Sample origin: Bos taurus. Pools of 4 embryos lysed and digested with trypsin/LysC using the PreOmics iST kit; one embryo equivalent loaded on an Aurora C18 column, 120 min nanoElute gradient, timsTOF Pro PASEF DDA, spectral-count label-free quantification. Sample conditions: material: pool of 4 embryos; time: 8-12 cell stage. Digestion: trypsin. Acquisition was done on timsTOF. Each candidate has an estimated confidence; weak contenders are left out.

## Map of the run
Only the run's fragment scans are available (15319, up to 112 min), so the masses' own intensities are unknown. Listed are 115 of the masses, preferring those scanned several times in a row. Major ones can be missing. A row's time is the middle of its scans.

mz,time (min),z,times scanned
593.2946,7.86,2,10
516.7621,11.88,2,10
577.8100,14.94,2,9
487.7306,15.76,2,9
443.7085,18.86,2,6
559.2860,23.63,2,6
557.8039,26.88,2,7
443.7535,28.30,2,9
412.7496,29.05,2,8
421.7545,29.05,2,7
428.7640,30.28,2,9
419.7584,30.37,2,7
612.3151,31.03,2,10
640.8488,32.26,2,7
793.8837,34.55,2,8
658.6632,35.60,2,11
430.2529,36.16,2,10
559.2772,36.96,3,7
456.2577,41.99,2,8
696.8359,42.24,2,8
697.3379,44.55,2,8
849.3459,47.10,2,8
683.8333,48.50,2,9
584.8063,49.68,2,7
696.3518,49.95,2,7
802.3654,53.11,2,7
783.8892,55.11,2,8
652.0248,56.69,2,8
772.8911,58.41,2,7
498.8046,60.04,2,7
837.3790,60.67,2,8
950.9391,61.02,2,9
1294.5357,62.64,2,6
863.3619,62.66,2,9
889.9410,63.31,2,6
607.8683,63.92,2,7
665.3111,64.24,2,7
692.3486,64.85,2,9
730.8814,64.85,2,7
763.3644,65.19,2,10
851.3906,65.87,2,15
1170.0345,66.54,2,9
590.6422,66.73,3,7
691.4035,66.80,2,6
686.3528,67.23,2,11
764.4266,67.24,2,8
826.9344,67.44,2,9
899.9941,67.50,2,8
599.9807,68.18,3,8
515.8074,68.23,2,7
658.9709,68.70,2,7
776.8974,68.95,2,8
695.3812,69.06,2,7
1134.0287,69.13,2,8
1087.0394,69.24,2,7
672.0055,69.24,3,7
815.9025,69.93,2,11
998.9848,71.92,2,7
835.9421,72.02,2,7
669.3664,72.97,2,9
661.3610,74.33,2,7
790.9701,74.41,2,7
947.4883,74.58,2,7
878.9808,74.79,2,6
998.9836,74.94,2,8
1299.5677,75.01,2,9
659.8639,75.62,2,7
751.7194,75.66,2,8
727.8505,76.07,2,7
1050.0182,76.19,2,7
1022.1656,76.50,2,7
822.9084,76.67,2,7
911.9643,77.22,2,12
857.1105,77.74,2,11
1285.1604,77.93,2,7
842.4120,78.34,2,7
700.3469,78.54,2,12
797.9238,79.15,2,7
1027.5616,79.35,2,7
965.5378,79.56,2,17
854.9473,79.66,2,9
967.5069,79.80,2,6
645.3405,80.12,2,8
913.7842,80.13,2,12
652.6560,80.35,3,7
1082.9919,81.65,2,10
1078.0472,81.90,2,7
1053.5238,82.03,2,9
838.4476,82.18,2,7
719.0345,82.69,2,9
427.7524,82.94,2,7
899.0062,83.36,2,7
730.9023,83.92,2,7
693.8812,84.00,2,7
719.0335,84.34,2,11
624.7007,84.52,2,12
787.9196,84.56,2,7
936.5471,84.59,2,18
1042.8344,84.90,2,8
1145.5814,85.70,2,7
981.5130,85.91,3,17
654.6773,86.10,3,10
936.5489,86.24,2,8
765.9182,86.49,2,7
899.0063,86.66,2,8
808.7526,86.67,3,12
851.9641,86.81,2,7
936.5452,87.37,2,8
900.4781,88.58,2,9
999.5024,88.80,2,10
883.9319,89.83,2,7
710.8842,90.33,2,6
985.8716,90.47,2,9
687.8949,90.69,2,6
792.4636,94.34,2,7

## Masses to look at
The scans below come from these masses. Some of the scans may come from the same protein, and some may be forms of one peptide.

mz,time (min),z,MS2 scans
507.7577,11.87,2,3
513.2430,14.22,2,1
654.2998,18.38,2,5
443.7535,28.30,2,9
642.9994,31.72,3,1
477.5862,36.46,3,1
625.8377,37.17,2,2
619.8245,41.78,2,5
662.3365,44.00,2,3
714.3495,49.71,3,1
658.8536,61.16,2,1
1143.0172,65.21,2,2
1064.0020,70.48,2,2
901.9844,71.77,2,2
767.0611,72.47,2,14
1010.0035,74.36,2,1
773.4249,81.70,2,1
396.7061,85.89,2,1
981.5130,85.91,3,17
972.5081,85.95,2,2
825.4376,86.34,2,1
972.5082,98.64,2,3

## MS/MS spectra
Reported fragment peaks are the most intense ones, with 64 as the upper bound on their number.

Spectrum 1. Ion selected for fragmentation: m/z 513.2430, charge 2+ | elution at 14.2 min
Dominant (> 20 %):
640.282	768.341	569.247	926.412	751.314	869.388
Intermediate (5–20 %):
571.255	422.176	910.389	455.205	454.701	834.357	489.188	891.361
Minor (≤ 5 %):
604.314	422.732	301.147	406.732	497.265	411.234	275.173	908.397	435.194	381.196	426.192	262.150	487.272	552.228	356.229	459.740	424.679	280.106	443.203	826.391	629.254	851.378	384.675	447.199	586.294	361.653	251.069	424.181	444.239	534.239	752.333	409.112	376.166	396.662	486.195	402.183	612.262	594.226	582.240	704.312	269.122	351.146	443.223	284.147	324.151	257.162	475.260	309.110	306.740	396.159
Proposed peptide: VGTQAFC(cam)SR, probability 0.99
Protein: Extended synaptotagmin-1 (ESYT1, A0JN43)
Matched peaks: 262.150 = y2+ | 422.176 = y3+ | 569.247 = y4+ | 640.282 = y5+ | 768.341 = y6+ | 384.675 = y6++ | 869.388 = y7+ | 435.194 = y7++ | 926.412 = y8+ | 604.314 = b6+ | 851.378 = b8+ | 552.228 = y4-NH3+ | 751.314 = y6-NH3+ | 376.166 = y6-NH3++ | 426.192 = y7-H2O++ | 908.397 = y8-H2O+ | 454.701 = y8-H2O++ | 586.294 = b6-H2O+ | 301.147 = internal-TQA

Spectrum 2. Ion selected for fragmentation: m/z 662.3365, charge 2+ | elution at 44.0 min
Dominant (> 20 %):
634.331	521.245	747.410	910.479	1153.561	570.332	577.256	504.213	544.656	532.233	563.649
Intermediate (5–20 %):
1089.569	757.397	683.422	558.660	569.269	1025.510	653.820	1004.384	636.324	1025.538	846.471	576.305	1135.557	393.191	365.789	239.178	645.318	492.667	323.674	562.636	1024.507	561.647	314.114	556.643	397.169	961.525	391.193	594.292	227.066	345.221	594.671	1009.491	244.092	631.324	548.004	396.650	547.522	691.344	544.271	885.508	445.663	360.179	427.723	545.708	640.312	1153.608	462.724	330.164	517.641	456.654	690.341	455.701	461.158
Proposed peptide: AVENYLIQM(ox)AR, probability 0.99
Protein: Programmed cell death protein 5 (PDCD5, Q2HJH9)
Matched peaks: 393.191 = y3+ | 521.245 = y4+ | 634.331 = y5+ | 747.410 = y6+ | 910.479 = y7+ | 1024.507 = y8+ | 1153.561 = y9+ | 577.256 = b5+ | 690.341 = b6+ | 504.213 = y4-NH3+ | 570.332 = y5-CH4SO+ | 1135.557 = y9-H2O+ | 397.169 = b4-NH3+ | 653.820 = precursor-NH3++ | 244.092 = internal-EN | 391.193 = internal-NYL

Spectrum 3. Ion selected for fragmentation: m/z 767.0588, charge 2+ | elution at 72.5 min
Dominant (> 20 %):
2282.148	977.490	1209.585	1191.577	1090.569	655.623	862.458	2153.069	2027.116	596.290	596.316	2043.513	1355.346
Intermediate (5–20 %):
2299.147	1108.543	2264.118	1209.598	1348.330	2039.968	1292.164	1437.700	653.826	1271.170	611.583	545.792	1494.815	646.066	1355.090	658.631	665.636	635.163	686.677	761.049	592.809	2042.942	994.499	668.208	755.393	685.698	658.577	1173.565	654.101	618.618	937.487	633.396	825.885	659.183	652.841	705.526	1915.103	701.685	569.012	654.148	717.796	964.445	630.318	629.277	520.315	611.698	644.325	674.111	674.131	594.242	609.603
Proposed peptide: unidentified
Some peaks fit a peptide that may have been co-isolated: IITHPNFNGNTLDNDIM(ox)LIK/3 at m/z 767.06, with 520.315 = y4+ | 633.396 = y5+ | 937.487 = b8+ | 1209.598 = b11+ | 2153.069 = b19+

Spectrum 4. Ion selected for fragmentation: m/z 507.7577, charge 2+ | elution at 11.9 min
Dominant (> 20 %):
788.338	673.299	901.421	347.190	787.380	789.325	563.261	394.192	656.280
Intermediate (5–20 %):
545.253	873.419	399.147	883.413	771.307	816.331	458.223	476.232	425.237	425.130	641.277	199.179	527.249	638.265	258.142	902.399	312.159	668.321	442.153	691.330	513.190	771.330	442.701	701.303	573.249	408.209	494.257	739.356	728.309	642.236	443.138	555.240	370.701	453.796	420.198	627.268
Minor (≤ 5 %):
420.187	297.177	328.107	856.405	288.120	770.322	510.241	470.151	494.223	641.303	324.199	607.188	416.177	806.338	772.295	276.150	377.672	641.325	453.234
Proposed peptide: ILDQS(-h2o)EAEK, probability 0.55; alternatively ILDQSE(-h2o)AEK, probability 0.20; alternatively ILD(-h2o)QSEAEK, probability 0.10
Same sequence; the site is what is uncertain.
Protein: Major vault protein (MVP, Q3SYU9)
Matched peaks (best match): 276.150 = y2+ | 347.190 = y3+ | 476.232 = y4+ | 545.253 = y5+ | 788.338 = y7+ | 901.421 = y8+ | 668.321 = b6+ | 739.356 = b7+ | 258.142 = y2-H2O+ | 458.223 = y4-H2O+ | 656.280 = y6-NH3+ | 770.322 = y7-H2O+ | 771.307 = y7-NH3+ | 883.413 = y8-H2O+ | 442.701 = y8-NH3++ | 453.234 = b4-NH3+ | 199.179 = a2+ | 399.147 = internal-S(-h2o)EAE | 442.153 = internal-DQS(-h2o)E

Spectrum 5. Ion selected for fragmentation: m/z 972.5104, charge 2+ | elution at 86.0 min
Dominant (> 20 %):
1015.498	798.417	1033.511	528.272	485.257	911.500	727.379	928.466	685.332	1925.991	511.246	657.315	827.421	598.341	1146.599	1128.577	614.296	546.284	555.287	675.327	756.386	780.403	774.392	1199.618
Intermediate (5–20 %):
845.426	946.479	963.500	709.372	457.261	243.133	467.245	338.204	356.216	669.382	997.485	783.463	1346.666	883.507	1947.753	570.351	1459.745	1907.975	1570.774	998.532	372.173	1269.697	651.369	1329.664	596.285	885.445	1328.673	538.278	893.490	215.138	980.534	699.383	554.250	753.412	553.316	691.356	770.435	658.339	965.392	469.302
Proposed peptide: ELLELEALSTAVESTGT(-h2o)AK, probability 0.35; alternatively ELLELEALSTAVEST(-h2o)GTAK, probability 0.35; alternatively ELLELEALSTAVES(-h2o)TGTAK, probability 0.20
Same sequence; the site is what is uncertain.
Protein: Major vault protein (MVP, Q3SYU9)
Matched peaks (best match): 546.284 = y6+ | 675.327 = y7+ | 774.392 = y8+ | 845.426 = y9+ | 946.479 = y10+ | 1033.511 = y11+ | 1146.599 = y12+ | 1346.666 = y14+ | 1459.745 = y15+ | 243.133 = b2+ | 356.216 = b3+ | 485.257 = b4+ | 598.341 = b5+ | 727.379 = b6+ | 798.417 = b7+ | 911.500 = b8+ | 998.532 = b9+ | 1269.697 = b12+ | 528.272 = y6-H2O+ | 657.315 = y7-H2O+ | 756.386 = y8-H2O+ | 827.421 = y9-H2O+ | 928.466 = y10-H2O+ | 1015.498 = y11-H2O+ | 1128.577 = y12-H2O+ | 1199.618 = y13-H2O+ | 1328.673 = y14-H2O+ | 1570.774 = y16-H2O+ | 338.204 = b3-H2O+ | 467.245 = b4-H2O+ | 709.372 = b6-H2O+ | 780.403 = b7-H2O+ | 893.490 = b8-H2O+ | 980.534 = b9-H2O+ | 215.138 = a2+ | 457.261 = a4+ | 699.383 = a6+ | 883.507 = a8+ | 963.500 = precursor-H2O++ | 372.173 = internal-ELE

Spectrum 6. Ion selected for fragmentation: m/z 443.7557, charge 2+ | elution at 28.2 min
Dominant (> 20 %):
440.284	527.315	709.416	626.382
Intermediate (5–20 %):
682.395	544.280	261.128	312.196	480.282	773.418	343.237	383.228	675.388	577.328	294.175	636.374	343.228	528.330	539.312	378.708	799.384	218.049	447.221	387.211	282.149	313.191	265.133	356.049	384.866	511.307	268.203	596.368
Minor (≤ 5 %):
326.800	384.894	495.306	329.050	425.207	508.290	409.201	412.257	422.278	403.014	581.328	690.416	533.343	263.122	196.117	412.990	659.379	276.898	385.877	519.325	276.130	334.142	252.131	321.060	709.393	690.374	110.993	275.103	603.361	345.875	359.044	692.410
Proposed peptide: LM(ox)VSPPVK, probability 0.99
Protein: Protein-arginine deiminase (PADI6, A0AAA9TGP5)
Matched peaks: 343.237 = y3+ | 440.284 = y4+ | 527.315 = y5+ | 626.382 = y6+ | 773.418 = y7+ | 387.211 = y7++ | 261.128 = b2+ | 447.221 = b4+ | 544.280 = b5+ | 709.416 = y7-CH4SO+ | 378.708 = y7-NH3++ | 383.228 = b4-CH4SO+ | 480.282 = b5-CH4SO+ | 577.328 = b6-CH4SO+ | 334.142 = internal-M(ox)VS

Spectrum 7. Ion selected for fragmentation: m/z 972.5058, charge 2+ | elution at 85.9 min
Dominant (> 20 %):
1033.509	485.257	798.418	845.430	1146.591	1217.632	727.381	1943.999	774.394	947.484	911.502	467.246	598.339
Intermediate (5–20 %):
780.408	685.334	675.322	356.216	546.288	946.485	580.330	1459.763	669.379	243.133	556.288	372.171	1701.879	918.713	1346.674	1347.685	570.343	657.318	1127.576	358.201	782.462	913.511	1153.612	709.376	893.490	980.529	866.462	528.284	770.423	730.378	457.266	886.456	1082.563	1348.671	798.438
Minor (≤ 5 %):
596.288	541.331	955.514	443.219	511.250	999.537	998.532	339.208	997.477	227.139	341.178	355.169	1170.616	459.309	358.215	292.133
Proposed peptide: ELLELEALSTAVESTGT(-h2o)AK, probability 0.80
Protein: Major vault protein (MVP, Q3SYU9), if the peptide is right
Matched peaks: 358.201 = y4+ | 546.288 = y6+ | 675.322 = y7+ | 774.394 = y8+ | 845.430 = y9+ | 946.485 = y10+ | 1033.509 = y11+ | 1146.591 = y12+ | 1217.632 = y13+ | 1346.674 = y14+ | 1459.763 = y15+ | 730.378 = y15++ | 1701.879 = y17+ | 243.133 = b2+ | 356.216 = b3+ | 485.257 = b4+ | 598.339 = b5+ | 727.381 = b6+ | 798.418 = b7+ | 911.502 = b8+ | 998.532 = b9+ | 1170.616 = b11+ | 341.178 = y4-NH3+ | 657.318 = y7-H2O+ | 467.246 = b4-H2O+ | 580.330 = b5-H2O+ | 709.376 = b6-H2O+ | 780.408 = b7-H2O+ | 893.490 = b8-H2O+ | 980.529 = b9-H2O+ | 457.266 = a4+ | 570.343 = a5+ | 770.423 = a7+ | 1943.999 = precursor+ | 372.171 = internal-ELE | 999.537 = b9+ isotope | 1347.685 = y14+ isotope

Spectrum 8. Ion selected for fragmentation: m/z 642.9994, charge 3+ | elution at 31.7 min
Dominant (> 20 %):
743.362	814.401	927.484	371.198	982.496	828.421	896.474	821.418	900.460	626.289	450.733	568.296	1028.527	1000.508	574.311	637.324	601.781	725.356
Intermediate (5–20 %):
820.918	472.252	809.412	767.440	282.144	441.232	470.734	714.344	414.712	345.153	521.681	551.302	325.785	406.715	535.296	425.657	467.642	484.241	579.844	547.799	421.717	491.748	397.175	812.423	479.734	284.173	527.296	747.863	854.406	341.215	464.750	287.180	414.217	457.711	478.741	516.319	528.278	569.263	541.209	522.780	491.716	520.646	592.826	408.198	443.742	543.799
Proposed peptide: GTKPPSPYATLAVGDTSHK, probability 0.99
Protein: Extended synaptotagmin-1 (ESYT1, A0JN43)
Matched peaks: 284.173 = y2+ | 371.198 = y3+ | 472.252 = y4+ | 743.362 = y7+ | 814.401 = y8+ | 927.484 = y9+ | 1028.527 = y10+ | 820.918 = y16++ | 568.296 = b6+ | 828.421 = b8+ | 414.712 = b8++ | 1000.508 = b10+ | 592.826 = b12++ | 569.263 = y5-H2O+ | 626.289 = y6-H2O+ | 725.356 = y7-H2O+ | 441.232 = b9-H2O++ | 982.496 = b10-H2O+ | 491.748 = b10-H2O++ | 637.324 = precursor-NH3+++ | 282.144 = internal-PPS | 341.215 = internal-LAVG | 821.418 = y16++ isotope

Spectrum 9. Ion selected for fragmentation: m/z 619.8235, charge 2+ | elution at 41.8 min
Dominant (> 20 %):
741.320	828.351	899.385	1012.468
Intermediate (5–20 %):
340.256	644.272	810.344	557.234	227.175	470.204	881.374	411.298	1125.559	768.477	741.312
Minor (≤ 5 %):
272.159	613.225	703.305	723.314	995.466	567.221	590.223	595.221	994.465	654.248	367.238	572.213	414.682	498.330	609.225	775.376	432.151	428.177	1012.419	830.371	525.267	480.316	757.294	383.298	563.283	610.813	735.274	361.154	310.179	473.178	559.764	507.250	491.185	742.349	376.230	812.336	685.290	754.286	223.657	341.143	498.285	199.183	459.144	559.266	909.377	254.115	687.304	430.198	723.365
Proposed peptide: LLLASPSSC(cam)YK, probability 0.99
Protein: Protein-arginine deiminase (PADI6, A0AAA9TGP5)
Matched peaks: 310.179 = y2+ | 470.204 = y3+ | 557.234 = y4+ | 644.272 = y5+ | 741.320 = y6+ | 828.351 = y7+ | 414.682 = y7++ | 899.385 = y8+ | 1012.468 = y9+ | 1125.559 = y10+ | 563.283 = y10++ | 227.175 = b2+ | 340.256 = b3+ | 411.298 = b4+ | 498.330 = b5+ | 723.314 = y6-H2O+ | 810.344 = y7-H2O+ | 881.374 = y8-H2O+ | 994.465 = y9-H2O+ | 995.466 = y9-NH3+ | 480.316 = b5-H2O+ | 199.183 = a2+ | 383.298 = a4+ | 610.813 = precursor-H2O++ | 272.159 = internal-LAS | 432.151 = internal-PSSC(cam) | 595.221 = internal-PSSC(cam)Y

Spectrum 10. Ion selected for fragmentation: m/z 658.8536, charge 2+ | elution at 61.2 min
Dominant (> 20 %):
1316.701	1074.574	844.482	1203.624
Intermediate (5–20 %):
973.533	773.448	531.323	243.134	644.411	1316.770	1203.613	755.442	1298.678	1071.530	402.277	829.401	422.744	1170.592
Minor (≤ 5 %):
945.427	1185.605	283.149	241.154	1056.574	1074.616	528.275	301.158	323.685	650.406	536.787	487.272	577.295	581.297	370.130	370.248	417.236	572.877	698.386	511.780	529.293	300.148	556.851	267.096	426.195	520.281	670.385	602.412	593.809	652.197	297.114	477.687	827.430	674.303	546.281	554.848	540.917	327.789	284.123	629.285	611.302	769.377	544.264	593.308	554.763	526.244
Proposed peptide: IETEAELERVK, probability 0.99
Protein: Major vault protein (MVP, Q3SYU9)
Matched peaks: 402.277 = y3+ | 531.323 = y4+ | 644.411 = y5+ | 773.448 = y6+ | 844.482 = y7+ | 422.744 = y7++ | 973.533 = y8+ | 487.272 = y8++ | 1074.574 = y9+ | 1203.624 = y10+ | 243.134 = b2+ | 544.264 = b5+ | 1071.530 = b9+ | 1170.592 = b10+ | 755.442 = y6-H2O+ | 1056.574 = y9-H2O+ | 1185.605 = y10-H2O+ | 593.308 = y10-H2O++ | 593.809 = y10-NH3++ | 526.244 = b5-H2O+ | 577.295 = b10-NH3++ | 1316.701 = precursor+ | 528.275 = internal-ELER

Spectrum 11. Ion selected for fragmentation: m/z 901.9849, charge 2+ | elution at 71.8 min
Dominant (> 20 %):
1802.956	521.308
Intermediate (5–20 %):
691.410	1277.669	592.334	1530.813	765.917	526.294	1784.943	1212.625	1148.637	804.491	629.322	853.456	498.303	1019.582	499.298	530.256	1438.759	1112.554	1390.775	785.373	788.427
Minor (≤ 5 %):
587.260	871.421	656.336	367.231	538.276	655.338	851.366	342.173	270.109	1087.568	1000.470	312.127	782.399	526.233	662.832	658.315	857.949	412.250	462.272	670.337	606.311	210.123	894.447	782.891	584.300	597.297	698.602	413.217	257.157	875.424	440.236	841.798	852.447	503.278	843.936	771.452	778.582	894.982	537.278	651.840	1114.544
Proposed peptide: VQGGALEESQLVAGVAFK, probability 0.99
Protein: T-complex protein 1 subunit eta (CCT7, Q2NKZ1)
Matched peaks: 521.308 = y5+ | 592.334 = y6+ | 691.410 = y7+ | 804.491 = y8+ | 1019.582 = y10+ | 1148.637 = y11+ | 1277.669 = y12+ | 1390.775 = y13+ | 788.427 = y16++ | 852.447 = y17++ | 342.173 = b4+ | 413.217 = b5+ | 526.294 = b6+ | 655.338 = b7+ | 871.421 = b9+ | 1112.554 = b11+ | 1438.759 = b15+ | 843.936 = y17-NH3++ | 210.123 = b2-H2O+ | 257.157 = a3+ | 498.303 = a6+ | 1802.956 = precursor+

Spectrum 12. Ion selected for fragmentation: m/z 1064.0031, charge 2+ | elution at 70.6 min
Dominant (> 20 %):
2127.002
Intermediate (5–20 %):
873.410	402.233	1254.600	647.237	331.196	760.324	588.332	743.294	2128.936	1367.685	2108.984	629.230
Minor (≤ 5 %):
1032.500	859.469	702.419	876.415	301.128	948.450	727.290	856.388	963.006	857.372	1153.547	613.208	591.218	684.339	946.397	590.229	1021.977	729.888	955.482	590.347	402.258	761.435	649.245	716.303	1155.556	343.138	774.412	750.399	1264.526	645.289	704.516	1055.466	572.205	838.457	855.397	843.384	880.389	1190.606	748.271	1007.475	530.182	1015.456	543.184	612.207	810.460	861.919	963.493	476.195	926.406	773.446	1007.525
Proposed peptide: DSWNSGIITM(ox)M(ox)SALSVAPSK, probability 0.90
Protein: MICOS complex subunit MIC13 (MICOS13, A0AAA9TCD6)
Matched peaks: 331.196 = y3+ | 402.233 = y4+ | 588.332 = y6+ | 1153.547 = y11+ | 1254.600 = y12+ | 1367.685 = y13+ | 684.339 = y13++ | 647.237 = b6+ | 760.324 = b7+ | 873.410 = b8+ | 1190.606 = y12-CH4SO+ | 572.205 = b5-H2O+ | 629.230 = b6-H2O+ | 743.294 = b7-NH3+ | 855.397 = b8-H2O+ | 856.388 = b8-NH3+ | 2127.002 = precursor+ | 301.128 = internal-WN

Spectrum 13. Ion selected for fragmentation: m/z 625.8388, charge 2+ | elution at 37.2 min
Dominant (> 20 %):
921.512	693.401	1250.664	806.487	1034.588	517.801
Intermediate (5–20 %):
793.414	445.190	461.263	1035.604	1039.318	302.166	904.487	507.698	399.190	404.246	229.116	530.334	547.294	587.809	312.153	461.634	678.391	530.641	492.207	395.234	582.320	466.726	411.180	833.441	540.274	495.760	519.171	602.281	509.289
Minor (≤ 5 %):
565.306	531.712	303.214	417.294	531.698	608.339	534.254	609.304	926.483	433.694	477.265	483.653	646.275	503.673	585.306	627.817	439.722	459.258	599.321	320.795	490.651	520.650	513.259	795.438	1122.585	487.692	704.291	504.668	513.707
Proposed peptide: SEIDLYNIRK, probability 0.99
Protein: Annexin A5 (ANXA5, P81287)
Matched peaks: 303.214 = y2+ | 530.334 = y4+ | 693.401 = y5+ | 806.487 = y6+ | 921.512 = y7+ | 461.263 = y7++ | 1034.588 = y8+ | 517.801 = y8++ | 582.320 = y9++ | 445.190 = b4+ | 395.234 = y6-NH3++ | 904.487 = y7-NH3+ | 509.289 = y8-NH3++ | 312.153 = b3-H2O+ | 540.274 = b5-H2O+ | 302.166 = a3+ | 1250.664 = precursor+ | 229.116 = internal-ID | 547.294 = internal-YNIR

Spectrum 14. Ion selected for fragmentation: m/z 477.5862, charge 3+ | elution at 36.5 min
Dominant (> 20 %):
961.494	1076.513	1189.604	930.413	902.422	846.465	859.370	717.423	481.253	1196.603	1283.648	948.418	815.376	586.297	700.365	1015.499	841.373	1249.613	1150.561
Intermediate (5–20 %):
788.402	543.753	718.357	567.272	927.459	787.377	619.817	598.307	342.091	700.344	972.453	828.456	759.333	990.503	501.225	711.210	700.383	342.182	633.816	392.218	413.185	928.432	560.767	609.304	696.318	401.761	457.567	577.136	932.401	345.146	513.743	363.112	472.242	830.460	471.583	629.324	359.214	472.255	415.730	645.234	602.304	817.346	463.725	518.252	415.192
Proposed peptide: QLLDDEERLTAK, probability 0.90
Protein: Extended synaptotagmin-1 (ESYT1, A0JN43)
Matched peaks: 717.423 = y6+ | 359.214 = y6++ | 846.465 = y7+ | 961.494 = y8+ | 481.253 = y8++ | 1076.513 = y9+ | 1189.604 = y10+ | 828.456 = y7-H2O+ | 472.242 = y8-H2O++ | 586.297 = y10-H2O++ | 567.272 = b5-H2O+ | 696.318 = b6-H2O+ | 598.307 = b10-H2O++ | 633.816 = b11-H2O++ | 471.583 = precursor-H2O+++ | 415.192 = internal-EER

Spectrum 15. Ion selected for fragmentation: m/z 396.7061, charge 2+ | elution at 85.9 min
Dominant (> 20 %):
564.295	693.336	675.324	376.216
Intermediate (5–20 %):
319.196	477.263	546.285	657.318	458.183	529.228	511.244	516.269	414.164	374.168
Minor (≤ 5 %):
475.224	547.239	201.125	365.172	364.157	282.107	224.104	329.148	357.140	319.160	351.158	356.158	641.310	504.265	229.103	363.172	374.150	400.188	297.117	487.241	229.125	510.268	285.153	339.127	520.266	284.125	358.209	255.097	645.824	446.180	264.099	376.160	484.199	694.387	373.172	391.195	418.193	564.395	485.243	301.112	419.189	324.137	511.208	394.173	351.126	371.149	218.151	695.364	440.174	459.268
Proposed peptide: VESTGTAK, probability 0.99
Protein: Major vault protein (MVP, Q3SYU9)
Matched peaks: 218.151 = y2+ | 319.196 = y3+ | 376.216 = y4+ | 477.263 = y5+ | 564.295 = y6+ | 693.336 = y7+ | 358.209 = y4-H2O+ | 546.285 = y6-H2O+ | 675.324 = y7-H2O+ | 201.125 = a2+

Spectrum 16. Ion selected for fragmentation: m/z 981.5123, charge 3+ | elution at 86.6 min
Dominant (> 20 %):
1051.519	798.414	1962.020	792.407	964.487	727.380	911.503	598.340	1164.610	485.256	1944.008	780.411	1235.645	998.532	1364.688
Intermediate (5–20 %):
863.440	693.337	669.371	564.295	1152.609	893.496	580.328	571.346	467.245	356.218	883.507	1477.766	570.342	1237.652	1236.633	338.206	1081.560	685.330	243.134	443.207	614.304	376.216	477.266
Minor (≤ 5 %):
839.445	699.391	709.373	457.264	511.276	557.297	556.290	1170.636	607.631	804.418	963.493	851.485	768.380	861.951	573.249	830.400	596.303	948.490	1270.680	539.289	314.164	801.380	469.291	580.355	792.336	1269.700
Proposed peptide: no confident match
Some peaks fit a peptide that may have been co-isolated: ELLELEALSTAVESTGTAK/2 at m/z 981.51, with 243.134 = b2+ | 356.218 = b3+ | 477.266 = y5+ | 564.295 = y6+ | 693.337 = y7+ | 792.407 = y8+ | 911.503 = b8+ | 1164.610 = y12+ | 1235.645 = y13+ | 1269.700 = b12+ | 1364.688 = y14+ | 1477.766 = y15+

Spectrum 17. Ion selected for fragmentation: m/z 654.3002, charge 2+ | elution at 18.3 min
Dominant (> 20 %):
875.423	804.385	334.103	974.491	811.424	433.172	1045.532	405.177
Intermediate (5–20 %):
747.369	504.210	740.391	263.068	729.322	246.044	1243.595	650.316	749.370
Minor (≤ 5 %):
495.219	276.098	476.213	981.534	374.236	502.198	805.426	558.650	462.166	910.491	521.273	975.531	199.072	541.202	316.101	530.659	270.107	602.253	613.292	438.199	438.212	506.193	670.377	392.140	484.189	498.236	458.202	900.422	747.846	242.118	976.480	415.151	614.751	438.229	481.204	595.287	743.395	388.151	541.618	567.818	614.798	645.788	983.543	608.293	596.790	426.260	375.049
Proposed peptide: DM(ox)AVAGPEM(ox)QVK, probability 0.99
Protein: Major vault protein (MVP, Q3SYU9)
Matched peaks: 374.236 = y3+ | 521.273 = y4+ | 650.316 = y5+ | 747.369 = y6+ | 804.385 = y7+ | 875.423 = y8+ | 438.212 = y8++ | 974.491 = y9+ | 1045.532 = y10+ | 596.790 = y11++ | 263.068 = b2+ | 334.103 = b3+ | 433.172 = b4+ | 504.210 = b5+ | 740.391 = y7-CH4SO+ | 811.424 = y8-CH4SO+ | 910.491 = y9-CH4SO+ | 981.534 = y10-CH4SO+ | 270.107 = b3-CH4SO+ | 316.101 = b3-H2O+ | 405.177 = a4+ | 476.213 = a5+ | 645.788 = precursor-NH3++ | 276.098 = internal-M(ox)Q

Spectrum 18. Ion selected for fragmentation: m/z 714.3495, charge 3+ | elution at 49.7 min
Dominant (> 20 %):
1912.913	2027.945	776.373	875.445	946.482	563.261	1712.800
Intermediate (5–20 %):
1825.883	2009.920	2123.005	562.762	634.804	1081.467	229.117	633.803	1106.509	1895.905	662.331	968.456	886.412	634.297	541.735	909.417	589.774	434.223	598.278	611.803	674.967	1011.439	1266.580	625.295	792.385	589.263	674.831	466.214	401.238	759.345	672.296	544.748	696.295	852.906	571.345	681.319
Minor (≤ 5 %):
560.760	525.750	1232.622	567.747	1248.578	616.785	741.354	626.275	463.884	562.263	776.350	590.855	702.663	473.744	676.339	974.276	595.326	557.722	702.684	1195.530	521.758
Proposed peptide: IDSIEDHVNTAAVNVEEGTK, probability 0.99
Protein: Syntaxin-17 (STX17, Q5E9Y2)
Matched peaks: 434.223 = y4+ | 563.261 = y5+ | 662.331 = y6+ | 776.373 = y7+ | 875.445 = y8+ | 946.482 = y9+ | 473.744 = y9++ | 1232.622 = y12+ | 792.385 = y15++ | 1712.800 = y16+ | 1825.883 = y17+ | 1912.913 = y18+ | 2027.945 = y19+ | 229.117 = b2+ | 909.417 = b8+ | 562.762 = b10++ | 598.278 = b11++ | 1266.580 = b12+ | 633.803 = b12++ | 759.345 = y7-NH3+ | 1895.905 = y18-NH3+ | 2009.920 = y19-H2O+ | 1106.509 = b10-H2O+ | 589.774 = b11-NH3++ | 1248.578 = b12-H2O+ | 625.295 = b12-NH3++

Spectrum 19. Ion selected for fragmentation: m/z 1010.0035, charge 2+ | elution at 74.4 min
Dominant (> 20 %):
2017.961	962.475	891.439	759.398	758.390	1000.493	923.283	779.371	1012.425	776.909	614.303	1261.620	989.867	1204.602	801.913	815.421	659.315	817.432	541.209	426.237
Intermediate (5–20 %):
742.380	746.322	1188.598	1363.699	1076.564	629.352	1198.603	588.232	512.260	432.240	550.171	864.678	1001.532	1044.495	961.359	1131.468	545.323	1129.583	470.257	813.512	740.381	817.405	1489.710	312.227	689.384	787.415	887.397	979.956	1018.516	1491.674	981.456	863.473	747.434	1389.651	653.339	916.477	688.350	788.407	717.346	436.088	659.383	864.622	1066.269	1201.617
Proposed peptide: SSLELEVGEIASDGSLPTSK, probability 0.99
Protein: Vacuolar protein sorting 13 homolog C (VPS13C, E1BPX1)
Matched peaks: 432.240 = y4+ | 545.323 = y5+ | 689.384 = y7+ | 891.439 = y9+ | 962.475 = y10+ | 1204.602 = y12+ | 1261.620 = y13+ | 1489.710 = y15+ | 801.913 = y16++ | 659.315 = b6+ | 758.390 = b7+ | 815.421 = b8+ | 740.381 = b7-H2O+ | 787.415 = a8+

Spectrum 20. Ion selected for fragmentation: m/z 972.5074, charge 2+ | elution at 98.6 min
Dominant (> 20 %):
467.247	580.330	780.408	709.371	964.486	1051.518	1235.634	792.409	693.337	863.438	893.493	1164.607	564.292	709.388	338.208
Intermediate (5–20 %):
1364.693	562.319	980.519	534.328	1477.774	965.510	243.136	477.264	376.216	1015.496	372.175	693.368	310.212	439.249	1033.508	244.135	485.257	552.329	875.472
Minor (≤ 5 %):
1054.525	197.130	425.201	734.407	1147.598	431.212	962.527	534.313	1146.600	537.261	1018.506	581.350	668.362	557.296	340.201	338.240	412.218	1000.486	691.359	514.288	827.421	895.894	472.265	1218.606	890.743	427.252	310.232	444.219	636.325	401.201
Compared with scan 15, this peptide measures about 1151.60 Da heavier. Shared peaks include scan 15's y4+, y5+, y6+ and y7+.
Proposed peptide: ELLE(-h2o)LEALSTAVESTGTAK, probability 0.60; alternatively E(-h2o)LLELEALSTAVESTGTAK, probability 0.20
Same sequence; the site is what is uncertain.
Protein: Major vault protein (MVP, Q3SYU9)
Matched peaks (best match): 376.216 = y4+ | 477.264 = y5+ | 564.292 = y6+ | 693.337 = y7+ | 792.409 = y8+ | 863.438 = y9+ | 964.486 = y10+ | 1051.518 = y11+ | 1164.607 = y12+ | 1235.634 = y13+ | 1364.693 = y14+ | 1477.774 = y15+ | 243.136 = b2+ | 467.247 = b4+ | 580.330 = b5+ | 709.371 = b6+ | 780.408 = b7+ | 893.493 = b8+ | 980.519 = b9+ | 1033.508 = y11-H2O+ | 1146.600 = y12-H2O+ | 1218.606 = y13-NH3+ | 338.208 = b3-H2O+ | 562.319 = b5-H2O+ | 691.359 = b6-H2O+ | 875.472 = b8-H2O+ | 962.527 = b9-H2O+ | 439.249 = a4+ | 401.201 = internal-EALS | 425.201 = internal-E(-h2o)LEA | 427.252 = internal-LEAL | 1147.598 = y12-H2O+ isotope

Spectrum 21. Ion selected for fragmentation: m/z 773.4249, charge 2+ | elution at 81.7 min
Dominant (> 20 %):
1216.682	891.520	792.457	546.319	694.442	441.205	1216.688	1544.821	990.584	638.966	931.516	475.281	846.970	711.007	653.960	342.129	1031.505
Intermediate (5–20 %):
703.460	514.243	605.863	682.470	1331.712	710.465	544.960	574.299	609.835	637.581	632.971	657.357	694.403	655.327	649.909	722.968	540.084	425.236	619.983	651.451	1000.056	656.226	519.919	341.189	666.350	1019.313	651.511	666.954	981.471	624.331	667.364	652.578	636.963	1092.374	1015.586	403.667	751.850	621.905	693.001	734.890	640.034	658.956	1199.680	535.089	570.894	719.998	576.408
Proposed peptide: ITDPEVVFVANLTK, probability 0.99
Protein: Vacuolar protein sorting 13 homolog C (VPS13C, E1BPX1)
Matched peaks: 475.281 = y4+ | 546.319 = y5+ | 792.457 = y7+ | 891.520 = y8+ | 990.584 = y9+ | 1216.688 = y11+ | 1331.712 = y12+ | 666.350 = y12++ | 655.327 = b6+ | 1199.680 = y11-NH3+ | 657.357 = y12-H2O++ | 342.129 = internal-DPE | 425.236 = internal-PEVV

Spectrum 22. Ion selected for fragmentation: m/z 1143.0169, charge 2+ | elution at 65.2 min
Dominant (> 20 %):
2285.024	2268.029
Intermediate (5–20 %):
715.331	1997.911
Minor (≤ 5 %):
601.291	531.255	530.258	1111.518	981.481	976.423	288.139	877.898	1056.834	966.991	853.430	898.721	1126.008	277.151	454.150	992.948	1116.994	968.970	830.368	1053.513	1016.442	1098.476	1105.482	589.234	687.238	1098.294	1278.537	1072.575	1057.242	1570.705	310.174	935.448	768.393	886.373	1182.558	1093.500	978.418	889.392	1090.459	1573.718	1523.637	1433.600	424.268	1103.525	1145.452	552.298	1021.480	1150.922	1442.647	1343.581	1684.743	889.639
Proposed peptide: TWELANNM(ox)QEAQSVDEIYK, probability 0.99
Protein: COP9 signalosome complex subunit 5 (COPS5, F1MBP8)
Matched peaks: 310.174 = y2+ | 552.298 = y4+ | 853.430 = y7+ | 981.481 = y8+ | 1570.705 = y13+ | 1684.743 = y14+ | 1997.911 = y17+ | 288.139 = b2+ | 530.258 = b4+ | 601.291 = b5+ | 715.331 = b6+ | 976.423 = b8+ | 2285.024 = precursor+

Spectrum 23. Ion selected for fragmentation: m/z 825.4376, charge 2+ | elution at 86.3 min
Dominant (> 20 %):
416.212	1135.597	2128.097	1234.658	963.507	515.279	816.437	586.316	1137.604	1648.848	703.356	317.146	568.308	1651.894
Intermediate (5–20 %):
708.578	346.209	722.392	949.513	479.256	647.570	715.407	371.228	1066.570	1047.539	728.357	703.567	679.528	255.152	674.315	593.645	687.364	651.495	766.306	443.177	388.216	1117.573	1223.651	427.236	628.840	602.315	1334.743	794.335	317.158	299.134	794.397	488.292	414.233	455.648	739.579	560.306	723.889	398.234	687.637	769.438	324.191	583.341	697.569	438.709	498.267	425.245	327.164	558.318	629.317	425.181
Proposed peptide: TSQVVATFLDELAQK, probability 0.99
Protein: Thimet oligopeptidase (THOP1, Q1JPJ8)
Matched peaks: 346.209 = y3+ | 703.356 = y6+ | 816.437 = y7+ | 963.507 = y8+ | 1135.597 = y10+ | 568.308 = y10++ | 1234.658 = y11+ | 317.146 = b3+ | 416.212 = b4+ | 515.279 = b5+ | 586.316 = b6+ | 687.364 = b7+ | 1047.539 = y9-NH3+ | 1117.573 = y10-H2O+ | 722.392 = y13-H2O++ | 299.134 = b3-H2O+ | 388.216 = a4+ | 558.318 = a6+ | 371.228 = internal-VVAT | 414.233 = internal-SQVV

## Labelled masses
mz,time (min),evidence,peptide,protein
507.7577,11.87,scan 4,ILDQS(-h2o)EAEK (site uncertain),MVP
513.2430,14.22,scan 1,VGTQAFC(cam)SR,ESYT1
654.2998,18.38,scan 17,DM(ox)AVAGPEM(ox)QVK,MVP
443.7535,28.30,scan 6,LM(ox)VSPPVK,PADI6
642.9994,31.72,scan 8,GTKPPSPYATLAVGDTSHK,ESYT1
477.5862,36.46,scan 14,QLLDDEERLTAK,ESYT1
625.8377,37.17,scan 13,SEIDLYNIRK,ANXA5
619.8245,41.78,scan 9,LLLASPSSC(cam)YK,PADI6
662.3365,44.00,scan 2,AVENYLIQM(ox)AR,PDCD5
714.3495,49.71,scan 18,IDSIEDHVNTAAVNVEEGTK,STX17
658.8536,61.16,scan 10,IETEAELERVK,MVP
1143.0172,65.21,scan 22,TWELANNM(ox)QEAQSVDEIYK,COPS5
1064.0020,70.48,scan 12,DSWNSGIITM(ox)M(ox)SALSVAPSK,MICOS13
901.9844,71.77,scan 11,VQGGALEESQLVAGVAFK,CCT7
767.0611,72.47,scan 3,unassigned,-
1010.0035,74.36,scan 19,SSLELEVGEIASDGSLPTSK,VPS13C
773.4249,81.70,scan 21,ITDPEVVFVANLTK,VPS13C
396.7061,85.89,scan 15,VESTGTAK,MVP
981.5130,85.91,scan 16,unassigned,-
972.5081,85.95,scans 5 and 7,ELLELEALSTAVESTGT(-h2o)AK (uncertain),"MVP, if the peptide is right"
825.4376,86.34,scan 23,TSQVVATFLDELAQK,THOP1
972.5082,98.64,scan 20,ELLE(-h2o)LEALSTAVESTGTAK (site uncertain),MVP

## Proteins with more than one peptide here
- Scans 1, 8 and 14: 3 peptides of Extended synaptotagmin-1 (ESYT1, A0JN43). These scans cover residues 111-122, 368-376 and 818-836 of its 1106 residues.
- Scans 4, 5, 10, 15, 17 and 20: 5 peptides of Major vault protein (MVP, Q3SYU9). These scans cover residues 693-701, 705-723, 753-763 and 809-820 of its 890 residues. Scan 7 may belong here too.
- Scans 6 and 9: 2 peptides of Protein-arginine deiminase (PADI6, A0AAA9TGP5). These scans cover residues 413-420 and 496-506 of its 688 residues.
- Scans 19 and 21: 2 peptides of Vacuolar protein sorting 13 homolog C (VPS13C, E1BPX1). These scans cover residues 2107-2120 and 2878-2897 of its 3753 residues.